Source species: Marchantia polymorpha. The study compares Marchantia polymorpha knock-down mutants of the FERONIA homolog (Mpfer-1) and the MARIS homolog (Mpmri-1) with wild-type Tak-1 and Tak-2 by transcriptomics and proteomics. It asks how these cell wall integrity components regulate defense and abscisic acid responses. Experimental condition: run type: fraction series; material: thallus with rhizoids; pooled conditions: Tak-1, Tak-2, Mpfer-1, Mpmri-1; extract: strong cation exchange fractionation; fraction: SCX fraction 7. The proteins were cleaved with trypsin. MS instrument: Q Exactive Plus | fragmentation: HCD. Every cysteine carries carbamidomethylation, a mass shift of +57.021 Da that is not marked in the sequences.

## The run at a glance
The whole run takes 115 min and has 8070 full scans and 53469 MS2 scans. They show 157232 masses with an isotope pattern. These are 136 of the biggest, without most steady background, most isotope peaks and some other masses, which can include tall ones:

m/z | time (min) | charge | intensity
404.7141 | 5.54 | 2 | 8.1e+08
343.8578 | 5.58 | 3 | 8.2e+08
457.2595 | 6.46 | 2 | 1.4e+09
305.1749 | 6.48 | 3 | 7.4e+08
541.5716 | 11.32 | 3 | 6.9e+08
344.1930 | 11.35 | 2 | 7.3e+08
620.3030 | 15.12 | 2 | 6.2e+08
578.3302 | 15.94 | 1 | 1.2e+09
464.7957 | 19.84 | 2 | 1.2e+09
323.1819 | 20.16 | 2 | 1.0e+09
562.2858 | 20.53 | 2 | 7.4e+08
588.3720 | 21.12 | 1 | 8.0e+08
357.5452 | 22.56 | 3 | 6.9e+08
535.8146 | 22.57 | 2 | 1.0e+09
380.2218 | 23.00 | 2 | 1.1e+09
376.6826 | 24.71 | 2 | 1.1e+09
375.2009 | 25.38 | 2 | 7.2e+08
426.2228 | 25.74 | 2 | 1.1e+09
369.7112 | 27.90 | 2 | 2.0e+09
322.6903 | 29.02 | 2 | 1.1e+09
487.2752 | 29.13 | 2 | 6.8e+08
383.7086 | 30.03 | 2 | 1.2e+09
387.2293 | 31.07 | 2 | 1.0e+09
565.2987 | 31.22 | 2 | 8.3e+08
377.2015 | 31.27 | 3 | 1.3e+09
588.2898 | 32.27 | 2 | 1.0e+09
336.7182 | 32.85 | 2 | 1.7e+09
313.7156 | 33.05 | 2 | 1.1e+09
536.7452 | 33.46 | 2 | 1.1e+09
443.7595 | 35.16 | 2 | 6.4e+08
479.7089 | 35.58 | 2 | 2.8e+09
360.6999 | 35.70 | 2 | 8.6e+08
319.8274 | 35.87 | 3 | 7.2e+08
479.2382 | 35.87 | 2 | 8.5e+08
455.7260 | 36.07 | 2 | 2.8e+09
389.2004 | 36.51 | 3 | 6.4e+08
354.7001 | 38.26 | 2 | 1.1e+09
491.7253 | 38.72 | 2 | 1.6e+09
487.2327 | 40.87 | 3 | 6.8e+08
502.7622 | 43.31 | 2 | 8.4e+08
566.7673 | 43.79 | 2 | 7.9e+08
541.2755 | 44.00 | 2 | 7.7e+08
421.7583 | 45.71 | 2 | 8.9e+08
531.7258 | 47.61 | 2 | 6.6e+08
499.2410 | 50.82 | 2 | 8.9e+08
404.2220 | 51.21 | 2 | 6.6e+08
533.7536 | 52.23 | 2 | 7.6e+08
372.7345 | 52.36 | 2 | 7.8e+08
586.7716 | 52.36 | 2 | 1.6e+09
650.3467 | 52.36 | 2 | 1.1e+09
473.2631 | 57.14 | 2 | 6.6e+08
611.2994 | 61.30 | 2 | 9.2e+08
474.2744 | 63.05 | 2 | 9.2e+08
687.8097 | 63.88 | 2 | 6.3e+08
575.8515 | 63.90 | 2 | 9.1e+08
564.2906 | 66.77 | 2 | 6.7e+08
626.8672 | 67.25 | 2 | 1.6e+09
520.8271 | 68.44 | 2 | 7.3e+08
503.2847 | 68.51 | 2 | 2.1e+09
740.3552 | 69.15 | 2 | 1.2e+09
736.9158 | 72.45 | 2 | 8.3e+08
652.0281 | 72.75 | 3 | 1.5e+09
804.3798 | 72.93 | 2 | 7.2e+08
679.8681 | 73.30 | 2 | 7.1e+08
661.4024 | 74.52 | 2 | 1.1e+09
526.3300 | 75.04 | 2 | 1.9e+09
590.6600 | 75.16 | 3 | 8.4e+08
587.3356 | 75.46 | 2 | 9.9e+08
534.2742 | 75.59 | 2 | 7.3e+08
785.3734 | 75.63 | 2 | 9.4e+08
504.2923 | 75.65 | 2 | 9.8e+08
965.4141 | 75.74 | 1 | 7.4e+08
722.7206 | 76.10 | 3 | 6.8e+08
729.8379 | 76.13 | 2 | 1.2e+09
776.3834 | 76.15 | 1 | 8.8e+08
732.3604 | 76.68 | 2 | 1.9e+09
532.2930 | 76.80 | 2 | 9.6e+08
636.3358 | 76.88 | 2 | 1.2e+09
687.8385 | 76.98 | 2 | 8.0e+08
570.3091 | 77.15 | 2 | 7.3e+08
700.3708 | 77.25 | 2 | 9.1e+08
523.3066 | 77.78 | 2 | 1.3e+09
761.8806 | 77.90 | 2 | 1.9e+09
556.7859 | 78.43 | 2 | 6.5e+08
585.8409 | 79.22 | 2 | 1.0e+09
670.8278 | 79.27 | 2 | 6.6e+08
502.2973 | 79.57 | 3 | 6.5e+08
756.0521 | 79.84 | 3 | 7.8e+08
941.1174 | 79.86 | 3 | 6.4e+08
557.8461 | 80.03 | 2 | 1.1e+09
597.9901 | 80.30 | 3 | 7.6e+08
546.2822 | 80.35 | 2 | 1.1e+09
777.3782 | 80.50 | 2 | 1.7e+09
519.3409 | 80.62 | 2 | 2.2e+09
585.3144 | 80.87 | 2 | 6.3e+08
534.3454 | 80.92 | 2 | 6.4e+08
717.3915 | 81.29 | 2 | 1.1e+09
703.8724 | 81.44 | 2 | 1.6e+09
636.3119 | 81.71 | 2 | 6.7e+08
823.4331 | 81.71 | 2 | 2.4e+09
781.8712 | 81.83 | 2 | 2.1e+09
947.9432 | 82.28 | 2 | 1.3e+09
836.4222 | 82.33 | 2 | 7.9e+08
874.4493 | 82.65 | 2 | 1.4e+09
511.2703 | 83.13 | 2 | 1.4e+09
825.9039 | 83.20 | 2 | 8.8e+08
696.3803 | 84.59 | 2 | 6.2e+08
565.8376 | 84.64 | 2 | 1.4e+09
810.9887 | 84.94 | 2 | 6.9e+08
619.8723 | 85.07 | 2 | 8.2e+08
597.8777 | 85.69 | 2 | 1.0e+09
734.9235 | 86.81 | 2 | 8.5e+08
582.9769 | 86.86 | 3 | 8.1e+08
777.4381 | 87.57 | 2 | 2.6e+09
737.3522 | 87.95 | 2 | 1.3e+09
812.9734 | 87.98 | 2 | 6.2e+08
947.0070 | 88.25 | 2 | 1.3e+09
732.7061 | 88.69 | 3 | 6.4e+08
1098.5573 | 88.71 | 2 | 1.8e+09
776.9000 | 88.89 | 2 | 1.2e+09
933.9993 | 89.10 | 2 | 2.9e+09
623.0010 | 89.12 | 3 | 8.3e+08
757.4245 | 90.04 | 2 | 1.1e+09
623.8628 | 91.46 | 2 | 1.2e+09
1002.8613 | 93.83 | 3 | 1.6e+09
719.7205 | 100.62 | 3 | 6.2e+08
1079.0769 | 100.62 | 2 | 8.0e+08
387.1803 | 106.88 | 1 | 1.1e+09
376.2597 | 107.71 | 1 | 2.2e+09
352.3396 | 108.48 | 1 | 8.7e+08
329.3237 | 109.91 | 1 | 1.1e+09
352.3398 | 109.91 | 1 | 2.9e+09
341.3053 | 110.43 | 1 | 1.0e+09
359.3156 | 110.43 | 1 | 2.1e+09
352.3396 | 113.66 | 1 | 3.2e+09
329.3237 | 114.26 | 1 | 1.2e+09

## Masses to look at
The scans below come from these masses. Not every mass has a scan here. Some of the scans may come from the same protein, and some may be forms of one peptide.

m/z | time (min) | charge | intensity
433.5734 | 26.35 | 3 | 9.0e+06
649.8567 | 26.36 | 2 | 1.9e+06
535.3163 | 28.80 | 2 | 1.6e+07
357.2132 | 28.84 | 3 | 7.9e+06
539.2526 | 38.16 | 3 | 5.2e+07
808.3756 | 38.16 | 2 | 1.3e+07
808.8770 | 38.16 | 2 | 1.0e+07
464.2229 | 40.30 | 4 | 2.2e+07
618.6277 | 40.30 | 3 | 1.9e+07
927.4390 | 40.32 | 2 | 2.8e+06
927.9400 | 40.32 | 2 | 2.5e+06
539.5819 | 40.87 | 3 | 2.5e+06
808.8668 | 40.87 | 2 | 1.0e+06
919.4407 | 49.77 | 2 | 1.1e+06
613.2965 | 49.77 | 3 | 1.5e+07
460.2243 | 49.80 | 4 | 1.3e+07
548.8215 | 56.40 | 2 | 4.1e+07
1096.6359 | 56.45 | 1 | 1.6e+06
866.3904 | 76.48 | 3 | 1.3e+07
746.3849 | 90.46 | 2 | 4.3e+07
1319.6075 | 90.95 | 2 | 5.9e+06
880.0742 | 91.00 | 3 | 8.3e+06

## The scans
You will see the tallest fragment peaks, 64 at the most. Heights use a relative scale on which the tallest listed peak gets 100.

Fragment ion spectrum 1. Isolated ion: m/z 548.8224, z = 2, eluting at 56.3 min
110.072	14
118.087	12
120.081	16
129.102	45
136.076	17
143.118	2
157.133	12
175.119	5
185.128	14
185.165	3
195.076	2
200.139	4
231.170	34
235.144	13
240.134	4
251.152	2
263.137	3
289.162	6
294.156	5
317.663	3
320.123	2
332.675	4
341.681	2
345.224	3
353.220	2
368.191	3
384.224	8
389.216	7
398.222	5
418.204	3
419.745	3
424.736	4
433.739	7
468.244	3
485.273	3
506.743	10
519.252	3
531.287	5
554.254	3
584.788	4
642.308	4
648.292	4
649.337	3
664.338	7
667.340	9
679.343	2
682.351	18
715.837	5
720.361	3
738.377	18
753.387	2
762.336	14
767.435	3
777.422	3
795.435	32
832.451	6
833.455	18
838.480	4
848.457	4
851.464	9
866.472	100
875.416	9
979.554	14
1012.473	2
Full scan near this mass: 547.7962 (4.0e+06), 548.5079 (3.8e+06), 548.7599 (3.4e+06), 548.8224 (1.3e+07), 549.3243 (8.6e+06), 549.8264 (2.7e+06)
Possible sequences:
- KPPGGGSTIALV (confidence 0.90)
From: DUF4057 domain-containing protein (Mp_1g05870, A0AAF6ALY6)
Marked peaks: 118.087 -> y1, 157.133 -> int. IA-CO, 185.128 -> int. IA, 231.170 -> y2, 332.675 -> b8-H2O^2, 341.681 -> b8^2, 389.216 -> b9-H2O^2, 398.222 -> b9^2, 424.736 -> b10-H2O^2, 433.739 -> b10^2, 664.338 -> b8-H2O, 682.351 -> b8, 767.435 -> a9, 777.422 -> b9-H2O, 795.435 -> b9, 838.480 -> a10, 848.457 -> b10-H2O, 866.472 -> b10, 979.554 -> b11

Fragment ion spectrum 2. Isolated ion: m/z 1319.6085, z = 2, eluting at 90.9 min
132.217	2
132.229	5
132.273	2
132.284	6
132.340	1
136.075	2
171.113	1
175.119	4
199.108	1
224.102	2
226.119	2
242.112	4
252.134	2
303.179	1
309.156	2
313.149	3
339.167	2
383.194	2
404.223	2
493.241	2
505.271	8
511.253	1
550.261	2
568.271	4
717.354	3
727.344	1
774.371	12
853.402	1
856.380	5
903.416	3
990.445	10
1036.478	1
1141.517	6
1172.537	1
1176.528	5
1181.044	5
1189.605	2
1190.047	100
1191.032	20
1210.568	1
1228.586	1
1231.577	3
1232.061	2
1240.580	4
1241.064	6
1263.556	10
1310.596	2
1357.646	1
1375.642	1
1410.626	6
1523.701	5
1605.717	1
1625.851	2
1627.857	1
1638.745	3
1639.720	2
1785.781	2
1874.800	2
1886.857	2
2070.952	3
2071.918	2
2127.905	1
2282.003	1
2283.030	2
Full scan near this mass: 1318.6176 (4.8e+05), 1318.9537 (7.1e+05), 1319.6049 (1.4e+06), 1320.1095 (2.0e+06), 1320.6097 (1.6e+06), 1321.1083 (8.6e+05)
Possible sequences:
- GTTPPGGPSTFDLFSWSEGPDTTQR (confidence 0.99)
From: DUF4057 domain-containing protein (Mp_1g05870, A0AAF6ALY6)
Marked peaks: 171.113 -> int. TP-CO, 175.119 -> y1, 199.108 -> int. TP, 242.112 -> b3-H2O, 252.134 -> int. PPG, 303.179 -> y2, 309.156 -> int. PPGG, 339.167 -> b4-H2O, 404.223 -> y3, 493.241 -> b6-H2O, 505.271 -> y4, 511.253 -> b6, 550.261 -> b7-H2O, 568.271 -> b7, 717.354 -> y6, 774.371 -> y7, 853.402 -> b10, 903.416 -> y8, 990.445 -> y9, 1141.517 -> y21^2, 1176.528 -> y10, 1181.044 -> y22-H2O^2, 1190.047 -> y22^2, 1210.568 -> b13-H2O, 1228.586 -> b13, 1231.577 -> y23-H2O^2, 1232.061 -> y23-NH3^2, 1240.580 -> y23^2, 1263.556 -> y11, 1310.596 -> precursor-H2O^2, 1357.646 -> b14-H2O, 1375.642 -> b14, 1410.626 -> y12, 1523.701 -> y13, 1638.745 -> y14, 1785.781 -> y15, 1886.857 -> y16, 2070.952 -> y18, 2282.003 -> y21

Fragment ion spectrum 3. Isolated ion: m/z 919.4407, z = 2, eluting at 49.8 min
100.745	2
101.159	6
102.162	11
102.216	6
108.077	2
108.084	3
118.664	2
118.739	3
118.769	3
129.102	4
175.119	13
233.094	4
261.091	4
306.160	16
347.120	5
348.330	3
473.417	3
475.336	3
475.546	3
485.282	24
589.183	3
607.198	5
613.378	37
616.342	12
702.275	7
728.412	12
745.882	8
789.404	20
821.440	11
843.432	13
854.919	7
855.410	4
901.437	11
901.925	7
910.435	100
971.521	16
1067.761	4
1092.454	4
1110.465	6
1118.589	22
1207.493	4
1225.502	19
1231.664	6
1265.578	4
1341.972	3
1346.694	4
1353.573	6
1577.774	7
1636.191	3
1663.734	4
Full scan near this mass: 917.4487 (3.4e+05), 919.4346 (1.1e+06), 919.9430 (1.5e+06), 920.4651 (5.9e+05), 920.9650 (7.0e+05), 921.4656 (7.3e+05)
Possible sequences:
- EMSGSDIFKDDKPVNR (confidence 0.99)
From: DUF4057 domain-containing protein (Mp_1g05870, A0AAF6ALY6)
Marked peaks: 175.119 -> y1, 233.094 -> a2, 261.091 -> b2, 347.120 -> int. SGSD, 485.282 -> y4, 589.183 -> b6-H2O, 607.198 -> b6, 613.378 -> y5, 616.342 -> y10^2, 702.275 -> b7-H2O, 728.412 -> y6, 745.882 -> y13^2, 789.404 -> y14^2, 843.432 -> y7, 854.919 -> y15^2, 910.435 -> precursor-H2O^2, 971.521 -> y8, 1092.454 -> b10-H2O, 1110.465 -> b10, 1118.589 -> y9, 1207.493 -> b11-H2O, 1225.502 -> b11, 1231.664 -> y10, 1346.694 -> y11, 1353.573 -> b12, 1577.774 -> y14, 1663.734 -> b15

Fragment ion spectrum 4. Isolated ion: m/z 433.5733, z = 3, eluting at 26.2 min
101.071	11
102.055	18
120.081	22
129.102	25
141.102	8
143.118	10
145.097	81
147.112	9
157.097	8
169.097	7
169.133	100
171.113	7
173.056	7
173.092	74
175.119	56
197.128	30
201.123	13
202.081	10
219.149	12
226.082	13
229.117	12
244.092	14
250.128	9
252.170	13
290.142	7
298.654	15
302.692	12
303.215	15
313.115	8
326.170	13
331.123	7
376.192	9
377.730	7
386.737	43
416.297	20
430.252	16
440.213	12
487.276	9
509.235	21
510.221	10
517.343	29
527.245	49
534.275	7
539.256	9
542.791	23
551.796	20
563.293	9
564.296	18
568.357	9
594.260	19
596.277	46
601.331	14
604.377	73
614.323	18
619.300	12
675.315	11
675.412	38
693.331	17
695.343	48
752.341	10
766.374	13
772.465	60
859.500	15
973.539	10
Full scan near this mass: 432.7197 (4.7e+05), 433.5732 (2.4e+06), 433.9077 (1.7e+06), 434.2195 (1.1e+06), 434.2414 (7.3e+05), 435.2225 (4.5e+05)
Possible sequences:
- PVENSPASTLKR (confidence 0.99)
From: DUF4057 domain-containing protein (Mp_1g05870, A0AAF6ALY6)
Marked peaks: 102.055 -> immonium E, 141.102 -> int. PA-CO, 169.097 -> int. PA, 169.133 -> a2, 175.119 -> y1, 197.128 -> b2, 201.123 -> int. VE-CO, 202.081 -> int. NS, 226.082 -> int. EN-H2O, 229.117 -> int. VE, 244.092 -> int. EN, 302.692 -> y5^2, 303.215 -> y2, 313.115 -> int. ENS-H2O, 326.170 -> b3, 331.123 -> int. ENS, 377.730 -> y7-H2O^2, 386.737 -> y7^2, 416.297 -> y3, 430.252 -> y8^2, 440.213 -> b4, 487.276 -> y9^2, 509.235 -> b5-H2O, 510.221 -> b5-NH3, 517.343 -> y4, 527.245 -> b5, 542.791 -> y10-H2O^2, 551.796 -> y10^2, 601.331 -> y11^2, 604.377 -> y5, 675.412 -> y6, 772.465 -> y7, 859.500 -> y8, 973.539 -> y9

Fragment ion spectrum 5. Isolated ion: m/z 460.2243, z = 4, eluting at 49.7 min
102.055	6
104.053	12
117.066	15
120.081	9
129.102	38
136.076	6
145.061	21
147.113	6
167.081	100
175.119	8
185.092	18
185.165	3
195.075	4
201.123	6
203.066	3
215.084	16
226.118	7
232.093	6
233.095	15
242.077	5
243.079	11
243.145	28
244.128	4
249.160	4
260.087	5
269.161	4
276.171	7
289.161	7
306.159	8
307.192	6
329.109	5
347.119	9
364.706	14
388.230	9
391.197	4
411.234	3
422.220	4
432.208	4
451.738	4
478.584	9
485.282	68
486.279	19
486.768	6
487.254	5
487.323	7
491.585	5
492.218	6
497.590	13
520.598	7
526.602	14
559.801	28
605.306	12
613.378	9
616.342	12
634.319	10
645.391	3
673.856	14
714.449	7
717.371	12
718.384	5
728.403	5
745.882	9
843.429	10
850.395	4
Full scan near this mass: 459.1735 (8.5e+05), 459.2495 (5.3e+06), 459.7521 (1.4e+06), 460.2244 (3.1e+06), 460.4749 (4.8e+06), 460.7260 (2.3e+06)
Same neutral mass as scan 3, in a different charge state and at about the same time. Shared peaks include scan 3's y1, y4, y5, y6, y7, y10^2 and y13^2.
Possible sequences:
- EMSGSDIFKDDKPVNR (confidence 0.99)
From: DUF4057 domain-containing protein (Mp_1g05870, A0AAF6ALY6)
Marked peaks: 102.055 -> a1, 104.053 -> immonium M, 117.066 -> int. SG-CO, 120.081 -> immonium F, 145.061 -> int. SG, 175.119 -> y1, 203.066 -> int. SD, 232.093 -> int. SGS, 233.095 -> a2, 242.077 -> int. GSD-H2O, 243.079 -> b2-H2O, 243.145 -> y4^2, 244.128 -> int. KD, 260.087 -> int. GSD, 276.171 -> int. FK, 289.161 -> y2, 307.192 -> y5^2, 347.119 -> int. SGSD, 364.706 -> y6^2, 388.230 -> y3, 391.197 -> int. FKD, 411.234 -> y10^3, 422.220 -> y7^2, 478.584 -> y12^3, 485.282 -> y4, 497.590 -> y13^3, 526.602 -> y14^3, 559.801 -> y9^2, 613.378 -> y5, 616.342 -> y10^2, 673.856 -> y11^2, 717.371 -> y12^2, 728.403 -> y6, 745.882 -> y13^2, 843.429 -> y7

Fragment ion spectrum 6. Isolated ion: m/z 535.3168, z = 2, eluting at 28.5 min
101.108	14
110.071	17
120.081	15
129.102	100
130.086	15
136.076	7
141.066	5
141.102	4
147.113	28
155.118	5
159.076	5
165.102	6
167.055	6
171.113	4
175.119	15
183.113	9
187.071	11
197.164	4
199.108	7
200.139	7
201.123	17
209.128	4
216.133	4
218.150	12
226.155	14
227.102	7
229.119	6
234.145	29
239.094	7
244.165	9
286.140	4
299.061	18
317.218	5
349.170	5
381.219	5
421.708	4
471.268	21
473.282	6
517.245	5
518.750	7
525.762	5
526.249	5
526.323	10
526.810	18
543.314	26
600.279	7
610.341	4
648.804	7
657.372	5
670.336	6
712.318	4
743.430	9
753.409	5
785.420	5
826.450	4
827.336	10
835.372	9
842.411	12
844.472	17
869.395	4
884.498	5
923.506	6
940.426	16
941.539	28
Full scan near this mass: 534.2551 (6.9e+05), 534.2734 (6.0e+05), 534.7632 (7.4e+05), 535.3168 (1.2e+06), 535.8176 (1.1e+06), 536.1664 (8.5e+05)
Possible sequences:
- KPTSIPEVAK (confidence 0.99)
From: DUF4057 domain-containing protein (Mp_1g05870, A0AAF6ALY6)
Marked peaks: 101.108 -> a1, 129.102 -> y1-H2O, 130.086 -> y1-NH3, 147.113 -> y1, 200.139 -> y2-H2O, 201.123 -> y2-NH3, 209.128 -> b2-NH3, 218.150 -> y2, 226.155 -> b2, 286.140 -> int. PTS, 317.218 -> y3, 471.268 -> y9^2, 543.314 -> y5, 743.430 -> y7, 753.409 -> b7, 844.472 -> y8, 941.539 -> y9

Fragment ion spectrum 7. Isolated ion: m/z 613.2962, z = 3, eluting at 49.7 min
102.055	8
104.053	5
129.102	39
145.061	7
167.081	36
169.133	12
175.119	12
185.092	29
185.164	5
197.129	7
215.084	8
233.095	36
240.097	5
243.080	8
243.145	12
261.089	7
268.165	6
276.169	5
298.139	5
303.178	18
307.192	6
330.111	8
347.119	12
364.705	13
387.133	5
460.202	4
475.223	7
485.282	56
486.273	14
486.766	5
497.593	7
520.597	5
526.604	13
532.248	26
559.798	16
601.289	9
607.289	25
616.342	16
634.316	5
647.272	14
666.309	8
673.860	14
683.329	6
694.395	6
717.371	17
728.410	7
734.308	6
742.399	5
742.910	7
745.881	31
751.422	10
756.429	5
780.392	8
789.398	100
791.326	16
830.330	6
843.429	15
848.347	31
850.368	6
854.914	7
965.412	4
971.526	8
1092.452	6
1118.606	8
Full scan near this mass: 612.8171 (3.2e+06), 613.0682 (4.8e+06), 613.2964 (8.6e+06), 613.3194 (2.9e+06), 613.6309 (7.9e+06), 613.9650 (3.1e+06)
Same neutral mass as scan 3, in a different charge state and at about the same time. The peaks in common include that scan's y4, y6, y7, y8, y10^2, y13^2, y14^2 and y15^2.
Possible sequences:
- EMSGSDIFKDDKPVNR (confidence 0.99)
From: DUF4057 domain-containing protein (Mp_1g05870, A0AAF6ALY6)
Marked peaks: 102.055 -> a1, 104.053 -> immonium M, 145.061 -> int. SG, 169.133 -> int. PV-CO, 175.119 -> y1, 197.129 -> int. PV, 233.095 -> a2, 243.080 -> b2-H2O, 243.145 -> y4^2, 261.089 -> b2, 276.169 -> int. FK, 307.192 -> y5^2, 330.111 -> b3-H2O, 347.119 -> int. SGSD, 364.705 -> y6^2, 387.133 -> b4-H2O, 485.282 -> y4, 497.593 -> y13^3, 526.604 -> y14^3, 559.798 -> y9^2, 607.289 -> precursor-H2O^3, 616.342 -> y10^2, 673.860 -> y11^2, 717.371 -> y12^2, 728.410 -> y6, 745.881 -> y13^2, 780.392 -> y14-H2O^2, 789.398 -> y14^2, 843.429 -> y7, 854.914 -> y15^2, 971.526 -> y8
Probably mixed in: QEKPAEPVKPVALNVGGSDGGDGAR/4 at m/z 612.82, with 303.178 -> y3, 475.223 -> y5, 532.248 -> y6, 647.272 -> y7, 683.329 -> b6, 734.308 -> y8, 791.326 -> y9, 848.347 -> y10

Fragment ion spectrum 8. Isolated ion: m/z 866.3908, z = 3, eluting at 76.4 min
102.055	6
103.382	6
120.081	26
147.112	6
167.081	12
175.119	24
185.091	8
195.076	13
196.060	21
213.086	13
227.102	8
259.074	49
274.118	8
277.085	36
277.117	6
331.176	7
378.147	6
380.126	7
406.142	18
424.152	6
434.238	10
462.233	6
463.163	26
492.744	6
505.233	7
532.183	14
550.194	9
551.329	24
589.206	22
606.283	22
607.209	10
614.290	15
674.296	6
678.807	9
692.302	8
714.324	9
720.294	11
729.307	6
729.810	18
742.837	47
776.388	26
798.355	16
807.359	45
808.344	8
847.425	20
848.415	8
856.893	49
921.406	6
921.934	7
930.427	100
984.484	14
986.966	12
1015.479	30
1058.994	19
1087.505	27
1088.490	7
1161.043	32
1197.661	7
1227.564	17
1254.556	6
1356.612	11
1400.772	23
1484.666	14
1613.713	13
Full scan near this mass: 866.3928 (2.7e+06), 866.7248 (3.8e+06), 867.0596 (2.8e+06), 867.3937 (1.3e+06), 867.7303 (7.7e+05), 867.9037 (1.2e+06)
Possible sequences:
- EM[Oxidation]FGSGIFVEGAEGGEHAGITSQDR (confidence 0.99)
From: DUF4057 domain-containing protein (Mp_1g05870, A0AAF6ALY6)
Marked peaks: 102.055 -> a1, 120.081 -> immonium F, 175.119 -> y1, 213.086 -> b2-CH4SO, 259.074 -> b2-H2O, 277.085 -> b2, 406.142 -> b3-H2O, 424.152 -> b3, 463.163 -> b4-H2O, 492.744 -> y9^2, 505.233 -> y4, 550.194 -> b5-H2O, 606.283 -> y5, 607.209 -> b6-H2O, 614.290 -> y12^2, 678.807 -> y13^2, 714.324 -> y14^2, 720.294 -> b7-H2O, 742.837 -> y15^2, 776.388 -> y7, 798.355 -> y16-H2O^2, 807.359 -> y16^2, 847.425 -> y8, 856.893 -> y17^2, 930.427 -> y18^2, 984.484 -> y9, 986.966 -> y19^2, 1015.479 -> y20^2, 1058.994 -> y21^2, 1087.505 -> y22^2, 1161.043 -> y23^2, 1227.564 -> y12, 1356.612 -> y13, 1613.713 -> y16

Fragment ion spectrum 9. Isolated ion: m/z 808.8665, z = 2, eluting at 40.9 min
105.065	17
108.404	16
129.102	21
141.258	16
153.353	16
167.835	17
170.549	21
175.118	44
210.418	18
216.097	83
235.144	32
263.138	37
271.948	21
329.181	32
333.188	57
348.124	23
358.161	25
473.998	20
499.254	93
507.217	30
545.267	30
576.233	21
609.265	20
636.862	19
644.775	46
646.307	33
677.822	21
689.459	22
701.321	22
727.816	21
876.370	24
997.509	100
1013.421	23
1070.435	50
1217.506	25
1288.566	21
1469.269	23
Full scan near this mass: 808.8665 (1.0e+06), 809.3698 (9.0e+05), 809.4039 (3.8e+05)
Possible sequences:
- SQIAFGHDDTPN[Deamidated]SAR (confidence 0.99)
From: DUF4057 domain-containing protein (Mp_1g05870, A0AAF6ALY6)
Marked peaks: 175.118 -> y1, 216.097 -> b2, 329.181 -> b3, 333.188 -> y3, 507.217 -> y9^2, 545.267 -> y5, 609.265 -> y11^2, 644.775 -> y12^2, 646.307 -> y6, 701.321 -> y13^2, 876.370 -> y8, 1013.421 -> y9, 1070.435 -> y10, 1217.506 -> y11, 1288.566 -> y12

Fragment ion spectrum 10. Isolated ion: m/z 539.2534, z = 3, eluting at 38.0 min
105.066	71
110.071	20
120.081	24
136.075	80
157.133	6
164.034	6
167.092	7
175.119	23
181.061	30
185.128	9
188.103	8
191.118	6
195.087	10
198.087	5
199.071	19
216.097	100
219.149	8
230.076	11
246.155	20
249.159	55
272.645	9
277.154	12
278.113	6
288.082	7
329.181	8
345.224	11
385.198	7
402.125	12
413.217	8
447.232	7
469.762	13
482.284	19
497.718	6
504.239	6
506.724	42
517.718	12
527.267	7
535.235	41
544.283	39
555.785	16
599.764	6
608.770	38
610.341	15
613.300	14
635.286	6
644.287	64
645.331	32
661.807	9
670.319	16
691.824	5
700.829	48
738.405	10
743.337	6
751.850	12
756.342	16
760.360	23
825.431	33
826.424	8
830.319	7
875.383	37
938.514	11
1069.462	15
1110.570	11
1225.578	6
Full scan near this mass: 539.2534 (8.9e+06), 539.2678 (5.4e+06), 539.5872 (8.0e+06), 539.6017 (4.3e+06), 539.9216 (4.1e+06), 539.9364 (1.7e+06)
Compared with scan 9, this peptide measures about 0.98 Da lighter. Recurring here: scan 9's b2, b3 and y1. Moved by the same mass, divided by the ion's charge: that scan's y5 to 544.283, y6 to 645.331, y8 to 875.383, y9^2 to 506.724, y10 to 1069.462.
Possible sequences:
- SQIAFGHDDTPNSAR (confidence 0.99)
From: DUF4057 domain-containing protein (Mp_1g05870, A0AAF6ALY6)
Marked peaks: 110.071 -> immonium H, 120.081 -> immonium F, 157.133 -> int. IA-CO, 167.092 -> int. GH-CO, 175.119 -> y1, 185.128 -> int. IA, 188.103 -> a2, 195.087 -> int. GH, 198.087 -> b2-H2O, 199.071 -> b2-NH3, 216.097 -> b2, 246.155 -> y2, 272.645 -> y5^2, 329.181 -> b3, 447.232 -> y4, 497.718 -> y9-H2O^2, 506.724 -> y9^2, 535.235 -> y10^2, 544.283 -> y5, 599.764 -> y11-H2O^2, 608.770 -> y11^2, 635.286 -> y12-H2O^2, 644.287 -> y12^2, 645.331 -> y6, 691.824 -> y13-H2O^2, 700.829 -> y13^2, 743.337 -> y7-NH3, 756.342 -> y14-NH3^2, 760.360 -> y7, 875.383 -> y8, 1069.462 -> y10
Probably mixed in: IYNDGDLSQQHVAR/3 at m/z 539.27, with 277.154 -> b2, 345.224 -> y3, 482.284 -> y4, 610.341 -> y5, 825.431 -> y7, 938.514 -> y8

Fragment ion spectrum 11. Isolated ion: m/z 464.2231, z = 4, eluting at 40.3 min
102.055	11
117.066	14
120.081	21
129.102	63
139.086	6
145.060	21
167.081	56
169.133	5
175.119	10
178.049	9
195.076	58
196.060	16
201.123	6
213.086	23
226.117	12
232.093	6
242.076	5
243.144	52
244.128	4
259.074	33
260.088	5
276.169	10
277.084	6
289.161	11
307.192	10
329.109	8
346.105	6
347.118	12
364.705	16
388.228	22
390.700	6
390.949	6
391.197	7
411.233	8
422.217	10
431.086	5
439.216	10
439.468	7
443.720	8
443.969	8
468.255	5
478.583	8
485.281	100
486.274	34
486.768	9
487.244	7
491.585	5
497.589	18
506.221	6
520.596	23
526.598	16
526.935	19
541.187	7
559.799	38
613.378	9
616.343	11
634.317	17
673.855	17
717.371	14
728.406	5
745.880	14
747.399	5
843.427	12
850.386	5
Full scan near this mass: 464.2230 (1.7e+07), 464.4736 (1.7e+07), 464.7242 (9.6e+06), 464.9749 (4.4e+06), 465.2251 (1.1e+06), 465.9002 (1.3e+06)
Compared with scan 5, this peptide measures about 16.00 Da heavier. Shared peaks include scan 5's y10^2, y10^3, y11^2, y12^2, y12^3, y13^2, y13^3 and y14^3.
Possible sequences:
- EM[Oxidation]SGSDIFKDDKPVNR (confidence 0.99)
From: DUF4057 domain-containing protein (Mp_1g05870, A0AAF6ALY6)
Marked peaks: 102.055 -> a1, 117.066 -> int. SG-CO, 120.081 -> immonium F, 145.060 -> int. SG, 175.119 -> y1, 213.086 -> b2-CH4SO, 232.093 -> int. SGS, 242.076 -> int. GSD-H2O, 243.144 -> y4^2, 244.128 -> int. KD, 259.074 -> b2-H2O, 260.088 -> int. GSD, 276.169 -> int. FK, 277.084 -> b2, 289.161 -> y2, 307.192 -> y5^2, 346.105 -> b3-H2O, 347.118 -> int. SGSD, 364.705 -> y6^2, 388.228 -> y3, 391.197 -> int. FKD, 411.233 -> y10^3, 422.217 -> y7^2, 468.255 -> y4-NH3, 478.583 -> y12^3, 485.281 -> y4, 497.589 -> y13^3, 506.221 -> b9^2, 526.598 -> y14^3, 526.935 -> y14^3+i, 559.799 -> y9^2, 613.378 -> y5, 616.343 -> y10^2, 673.855 -> y11^2, 717.371 -> y12^2, 728.406 -> y6, 745.880 -> y13^2, 843.427 -> y7

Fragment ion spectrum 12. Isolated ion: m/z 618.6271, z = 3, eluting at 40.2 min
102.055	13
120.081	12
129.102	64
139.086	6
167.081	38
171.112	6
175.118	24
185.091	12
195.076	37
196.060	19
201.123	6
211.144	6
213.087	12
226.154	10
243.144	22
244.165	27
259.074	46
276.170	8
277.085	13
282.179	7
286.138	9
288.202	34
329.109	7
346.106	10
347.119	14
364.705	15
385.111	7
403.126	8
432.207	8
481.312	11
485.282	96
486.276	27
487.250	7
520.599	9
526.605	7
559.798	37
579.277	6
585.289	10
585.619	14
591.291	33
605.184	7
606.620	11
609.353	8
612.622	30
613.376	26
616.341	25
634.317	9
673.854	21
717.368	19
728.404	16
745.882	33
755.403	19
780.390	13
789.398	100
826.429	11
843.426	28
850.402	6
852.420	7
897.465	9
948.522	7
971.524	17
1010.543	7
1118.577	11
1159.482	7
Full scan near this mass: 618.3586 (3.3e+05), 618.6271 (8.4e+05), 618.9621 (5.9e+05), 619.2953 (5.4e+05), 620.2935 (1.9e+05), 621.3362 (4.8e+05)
Same neutral mass as scan 11, at another charge and at about the same time. Shared peaks include that scan's y6, y6^2, y7, y9^2, y10^2, y11^2, y12^2 and y13^2.
Possible sequences:
- EM[Oxidation]SGSDIFKDDKPVNR (confidence 0.99)
From: DUF4057 domain-containing protein (Mp_1g05870, A0AAF6ALY6)
Marked peaks: 102.055 -> a1, 120.081 -> immonium F, 175.118 -> y1, 213.087 -> b2-CH4SO, 226.154 -> int. KP, 243.144 -> y4^2, 259.074 -> b2-H2O, 276.170 -> int. FK, 277.085 -> b2, 346.106 -> b3-H2O, 347.119 -> int. SGSD, 364.705 -> y6^2, 403.126 -> b4-H2O, 485.282 -> y4, 487.250 -> int. KDDK, 559.798 -> y9^2, 605.184 -> b6-H2O, 612.622 -> precursor-H2O^3, 613.376 -> y5, 616.341 -> y10^2, 673.854 -> y11^2, 717.368 -> y12^2, 728.404 -> y6, 745.882 -> y13^2, 780.390 -> y14-H2O^2, 789.398 -> y14^2, 843.426 -> y7, 971.524 -> y8

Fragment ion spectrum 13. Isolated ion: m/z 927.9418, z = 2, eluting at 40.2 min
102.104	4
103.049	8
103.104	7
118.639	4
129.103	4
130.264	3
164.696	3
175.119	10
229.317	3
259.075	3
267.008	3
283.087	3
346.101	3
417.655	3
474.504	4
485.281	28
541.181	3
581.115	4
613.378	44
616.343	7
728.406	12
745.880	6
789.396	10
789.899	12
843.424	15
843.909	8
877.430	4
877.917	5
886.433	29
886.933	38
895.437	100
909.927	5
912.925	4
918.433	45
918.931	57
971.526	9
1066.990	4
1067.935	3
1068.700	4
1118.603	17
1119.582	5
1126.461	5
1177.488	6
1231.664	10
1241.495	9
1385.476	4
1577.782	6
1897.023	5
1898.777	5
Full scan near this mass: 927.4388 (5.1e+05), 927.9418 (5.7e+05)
Possible sequences:
- EM[Oxidation]SGSDIFKDDKPVNR at M+1 (confidence 0.99)
From: DUF4057 domain-containing protein (Mp_1g05870, A0AAF6ALY6)
Marked peaks: 175.119 -> y1, 259.075 -> b2-H2O, 346.101 -> b3-H2O, 485.281 -> y4, 613.378 -> y5, 616.343 -> y10^2, 728.406 -> y6, 745.880 -> y13^2, 789.396 -> y14^2, 789.899 -> y14^2+i, 843.424 -> y7, 895.437 -> precursor-CH4SO^2, 918.433 -> precursor-H2O^2, 918.931 -> precursor-NH3^2, 971.526 -> y8, 1118.603 -> y9, 1126.461 -> b10, 1231.664 -> y10, 1241.495 -> b11, 1577.782 -> y14

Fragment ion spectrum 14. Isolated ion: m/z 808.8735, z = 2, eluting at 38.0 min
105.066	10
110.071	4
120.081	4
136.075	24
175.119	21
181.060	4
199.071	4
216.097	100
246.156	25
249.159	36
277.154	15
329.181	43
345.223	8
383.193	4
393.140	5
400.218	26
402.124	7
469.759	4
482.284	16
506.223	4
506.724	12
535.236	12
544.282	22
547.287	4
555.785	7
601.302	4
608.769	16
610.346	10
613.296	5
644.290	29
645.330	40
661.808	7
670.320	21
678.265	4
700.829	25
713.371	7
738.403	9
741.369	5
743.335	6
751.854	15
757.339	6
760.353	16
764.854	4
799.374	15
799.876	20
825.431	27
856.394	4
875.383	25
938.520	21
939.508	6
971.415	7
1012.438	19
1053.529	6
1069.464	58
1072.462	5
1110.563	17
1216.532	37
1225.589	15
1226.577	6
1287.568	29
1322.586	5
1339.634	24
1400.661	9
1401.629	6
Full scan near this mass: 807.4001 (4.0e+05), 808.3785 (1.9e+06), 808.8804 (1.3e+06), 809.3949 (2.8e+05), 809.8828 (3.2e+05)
Possible sequences:
- SQIAFGHDDTPNSAR at M+1 (confidence 0.90)
From: DUF4057 domain-containing protein (Mp_1g05870, A0AAF6ALY6)
Marked peaks: 110.071 -> immonium H, 120.081 -> immonium F, 175.119 -> y1, 199.071 -> b2-NH3, 216.097 -> b2, 246.156 -> y2, 329.181 -> b3, 383.193 -> b4-NH3, 400.218 -> b4, 506.724 -> y9^2, 535.236 -> y10^2, 544.282 -> y5, 547.287 -> b5, 608.769 -> y11^2, 644.290 -> y12^2, 645.330 -> y6, 700.829 -> y13^2, 713.371 -> a7, 741.369 -> b7, 743.335 -> y7-NH3, 760.353 -> y7, 764.854 -> y14^2, 799.374 -> precursor-H2O^2, 799.876 -> precursor-H2O^2+i, 856.394 -> b8, 875.383 -> y8, 971.415 -> b9, 1012.438 -> y9, 1069.464 -> y10, 1072.462 -> b10, 1216.532 -> y11, 1287.568 -> y12, 1400.661 -> y13

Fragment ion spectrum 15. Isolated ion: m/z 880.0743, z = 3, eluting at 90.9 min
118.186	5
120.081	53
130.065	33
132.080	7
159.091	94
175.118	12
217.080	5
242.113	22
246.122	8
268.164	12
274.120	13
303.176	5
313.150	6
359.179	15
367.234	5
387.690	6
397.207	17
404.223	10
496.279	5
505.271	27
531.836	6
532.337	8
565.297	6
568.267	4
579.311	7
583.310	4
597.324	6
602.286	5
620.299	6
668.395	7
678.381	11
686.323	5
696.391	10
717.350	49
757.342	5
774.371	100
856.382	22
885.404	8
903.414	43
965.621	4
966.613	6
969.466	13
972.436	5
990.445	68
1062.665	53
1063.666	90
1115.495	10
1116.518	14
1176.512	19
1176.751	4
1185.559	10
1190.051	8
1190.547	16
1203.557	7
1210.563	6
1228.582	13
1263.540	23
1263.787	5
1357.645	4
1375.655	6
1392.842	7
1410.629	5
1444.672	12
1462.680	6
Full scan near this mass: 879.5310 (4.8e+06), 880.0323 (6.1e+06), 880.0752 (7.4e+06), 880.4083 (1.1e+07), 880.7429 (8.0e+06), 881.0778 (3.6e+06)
The same neutral mass as scan 2, in a different charge state and at about the same time. The peaks in common include that scan's y3, y4, y6, y7, y8, y9, y12 and y22^2.
Possible sequences:
- GTTPPGGPSTFDLFSWSEGPDTTQR (confidence 0.99)
From: DUF4057 domain-containing protein (Mp_1g05870, A0AAF6ALY6)
Marked peaks: 120.081 -> immonium F, 159.091 -> immonium W, 175.118 -> y1, 217.080 -> int. SE, 242.113 -> b3-H2O, 246.122 -> int. SW-CO, 274.120 -> int. SW, 303.176 -> y2, 359.179 -> y6^2, 387.690 -> y7^2, 397.207 -> int. TTPP, 404.223 -> y3, 505.271 -> y4, 568.267 -> b7, 602.286 -> y5-H2O, 620.299 -> y5, 717.350 -> y6, 757.342 -> y7-NH3, 774.371 -> y7, 885.404 -> y8-H2O, 903.414 -> y8, 972.436 -> y9-H2O, 990.445 -> y9, 1115.495 -> b12, 1190.051 -> y22^2, 1190.547 -> y22^2+i, 1210.563 -> b13-H2O, 1228.582 -> b13, 1357.645 -> b14-H2O, 1375.655 -> b14, 1410.629 -> y12, 1444.672 -> b15-H2O, 1462.680 -> b15
Probably mixed in: VPAVESLPPLPTAVLVR/2 at m/z 879.53, with 268.164 -> b3, 367.234 -> b4, 583.310 -> b6, 696.391 -> b7, 1062.665 -> y10

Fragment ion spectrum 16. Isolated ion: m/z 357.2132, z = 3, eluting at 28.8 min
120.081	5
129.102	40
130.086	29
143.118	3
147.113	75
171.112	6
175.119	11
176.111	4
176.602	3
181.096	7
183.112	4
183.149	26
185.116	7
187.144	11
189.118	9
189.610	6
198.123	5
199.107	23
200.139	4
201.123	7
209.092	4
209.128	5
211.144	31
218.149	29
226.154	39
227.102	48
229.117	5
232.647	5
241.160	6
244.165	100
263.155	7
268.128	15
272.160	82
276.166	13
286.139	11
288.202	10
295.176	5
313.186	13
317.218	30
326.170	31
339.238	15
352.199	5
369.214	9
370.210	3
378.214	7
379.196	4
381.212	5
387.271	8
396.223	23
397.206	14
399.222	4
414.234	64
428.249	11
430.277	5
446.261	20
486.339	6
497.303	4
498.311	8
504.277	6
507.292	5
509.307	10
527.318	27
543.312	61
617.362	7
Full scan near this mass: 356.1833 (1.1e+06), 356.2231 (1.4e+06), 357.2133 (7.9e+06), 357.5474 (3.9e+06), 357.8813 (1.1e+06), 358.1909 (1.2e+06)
Same neutral mass as scan 6, in a different charge state and at about the same time. Shared peaks include that scan's b2, y1, y2, y3 and y5.
Possible sequences:
- KPTSIPEVAK (confidence 0.98)
From: DUF4057 domain-containing protein (Mp_1g05870, A0AAF6ALY6)
Marked peaks: 129.102 -> y1-H2O, 130.086 -> y1-NH3, 143.118 -> int. VA-CO, 147.113 -> y1, 171.112 -> int. VA, 183.149 -> int. IP-CO, 199.107 -> b4-NH3^2, 200.139 -> y2-H2O, 201.123 -> y2-NH3, 209.092 -> int. PE-H2O, 209.128 -> b2-NH3, 211.144 -> int. IP, 218.149 -> y2, 226.154 -> b2, 227.102 -> int. PE, 229.117 -> int. EV, 263.155 -> y5-H2O^2, 268.128 -> int. PTS-H2O, 272.160 -> y5^2, 286.139 -> int. PTS, 317.218 -> y3, 326.170 -> int. PEV, 396.223 -> b4-H2O, 397.206 -> b4-NH3, 399.222 -> int. PTSI, 414.234 -> b4, 428.249 -> y4-H2O, 446.261 -> y4, 509.307 -> b5-H2O, 527.318 -> b5, 543.312 -> y5

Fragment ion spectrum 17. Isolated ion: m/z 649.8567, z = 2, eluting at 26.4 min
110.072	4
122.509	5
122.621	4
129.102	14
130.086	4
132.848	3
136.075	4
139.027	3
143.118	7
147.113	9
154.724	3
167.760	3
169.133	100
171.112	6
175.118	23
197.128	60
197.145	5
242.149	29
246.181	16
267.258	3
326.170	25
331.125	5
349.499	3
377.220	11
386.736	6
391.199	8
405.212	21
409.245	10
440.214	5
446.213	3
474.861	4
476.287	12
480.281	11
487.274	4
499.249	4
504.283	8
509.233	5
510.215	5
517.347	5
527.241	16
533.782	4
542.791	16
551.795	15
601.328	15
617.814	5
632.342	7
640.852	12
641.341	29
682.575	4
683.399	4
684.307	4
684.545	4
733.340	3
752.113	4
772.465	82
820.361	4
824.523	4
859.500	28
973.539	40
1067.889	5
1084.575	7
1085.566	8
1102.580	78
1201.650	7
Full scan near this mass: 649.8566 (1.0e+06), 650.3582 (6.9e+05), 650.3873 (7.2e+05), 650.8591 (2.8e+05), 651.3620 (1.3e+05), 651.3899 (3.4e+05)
Same neutral mass as scan 4, in a different charge state and at about the same time. The peaks in common include that scan's y4, y7, y7^2, y8, y9, y9^2, y10^2 and y11^2.
Possible sequences:
- PVENSPASTLKR (confidence 0.99)
From: DUF4057 domain-containing protein (Mp_1g05870, A0AAF6ALY6)
Marked peaks: 169.133 -> a2, 175.118 -> y1, 197.128 -> b2, 326.170 -> b3, 331.125 -> int. ENS, 386.736 -> y7^2, 440.214 -> b4, 487.274 -> y9^2, 499.249 -> a5, 509.233 -> b5-H2O, 510.215 -> b5-NH3, 517.347 -> y4, 527.241 -> b5, 542.791 -> y10-H2O^2, 551.795 -> y10^2, 601.328 -> y11^2, 640.852 -> precursor-H2O^2, 641.341 -> precursor-NH3^2, 772.465 -> y7, 859.500 -> y8, 973.539 -> y9, 1084.575 -> y10-H2O, 1102.580 -> y10, 1201.650 -> y11

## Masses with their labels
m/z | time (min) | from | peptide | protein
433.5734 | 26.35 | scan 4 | PVENSPASTLKR | DUF4057 domain-containing protein (A0AAF6ALY6)
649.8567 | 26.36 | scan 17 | PVENSPASTLKR | DUF4057 domain-containing protein (A0AAF6ALY6)
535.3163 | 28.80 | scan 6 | KPTSIPEVAK | DUF4057 domain-containing protein (A0AAF6ALY6)
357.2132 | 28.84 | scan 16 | KPTSIPEVAK | DUF4057 domain-containing protein (A0AAF6ALY6)
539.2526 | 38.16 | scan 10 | SQIAFGHDDTPNSAR | DUF4057 domain-containing protein (A0AAF6ALY6)
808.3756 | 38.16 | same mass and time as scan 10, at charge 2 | SQIAFGHDDTPNSAR | DUF4057 domain-containing protein (A0AAF6ALY6)
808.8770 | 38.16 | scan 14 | SQIAFGHDDTPNSAR at M+1 | DUF4057 domain-containing protein (A0AAF6ALY6)
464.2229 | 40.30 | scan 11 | EM[Oxidation]SGSDIFKDDKPVNR | DUF4057 domain-containing protein (A0AAF6ALY6)
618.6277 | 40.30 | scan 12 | EM[Oxidation]SGSDIFKDDKPVNR | DUF4057 domain-containing protein (A0AAF6ALY6)
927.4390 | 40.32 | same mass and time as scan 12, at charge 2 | EM[Oxidation]SGSDIFKDDKPVNR | DUF4057 domain-containing protein (A0AAF6ALY6)
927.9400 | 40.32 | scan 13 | EM[Oxidation]SGSDIFKDDKPVNR at M+1 | DUF4057 domain-containing protein (A0AAF6ALY6)
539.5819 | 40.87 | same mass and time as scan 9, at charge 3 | SQIAFGHDDTPN[Deamidated]SAR | DUF4057 domain-containing protein (A0AAF6ALY6)
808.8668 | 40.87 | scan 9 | SQIAFGHDDTPN[Deamidated]SAR | DUF4057 domain-containing protein (A0AAF6ALY6)
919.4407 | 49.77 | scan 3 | EMSGSDIFKDDKPVNR | DUF4057 domain-containing protein (A0AAF6ALY6)
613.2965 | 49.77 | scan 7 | EMSGSDIFKDDKPVNR | DUF4057 domain-containing protein (A0AAF6ALY6)
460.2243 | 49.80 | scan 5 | EMSGSDIFKDDKPVNR | DUF4057 domain-containing protein (A0AAF6ALY6)
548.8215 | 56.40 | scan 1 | KPPGGGSTIALV | DUF4057 domain-containing protein (A0AAF6ALY6)
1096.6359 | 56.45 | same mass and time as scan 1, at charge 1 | KPPGGGSTIALV | DUF4057 domain-containing protein (A0AAF6ALY6)
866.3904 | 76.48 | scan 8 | EM[Oxidation]FGSGIFVEGAEGGEHAGITSQDR | DUF4057 domain-containing protein (A0AAF6ALY6)
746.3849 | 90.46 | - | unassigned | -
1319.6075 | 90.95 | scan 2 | GTTPPGGPSTFDLFSWSEGPDTTQR | DUF4057 domain-containing protein (A0AAF6ALY6)
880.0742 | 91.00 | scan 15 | GTTPPGGPSTFDLFSWSEGPDTTQR | DUF4057 domain-containing protein (A0AAF6ALY6)

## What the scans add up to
- Scans 1, 2, 3, 4, 5, 6, 7, 8, 9, 10, 11, 12, 13, 14, 15, 16 and 17: 7 peptides of DUF4057 domain-containing protein (Mp_1g05870, A0AAF6ALY6). These scans cover residues 2-38, 138-162, 189-198, 277-291, 329-344 and 352-363 of its 363 residues.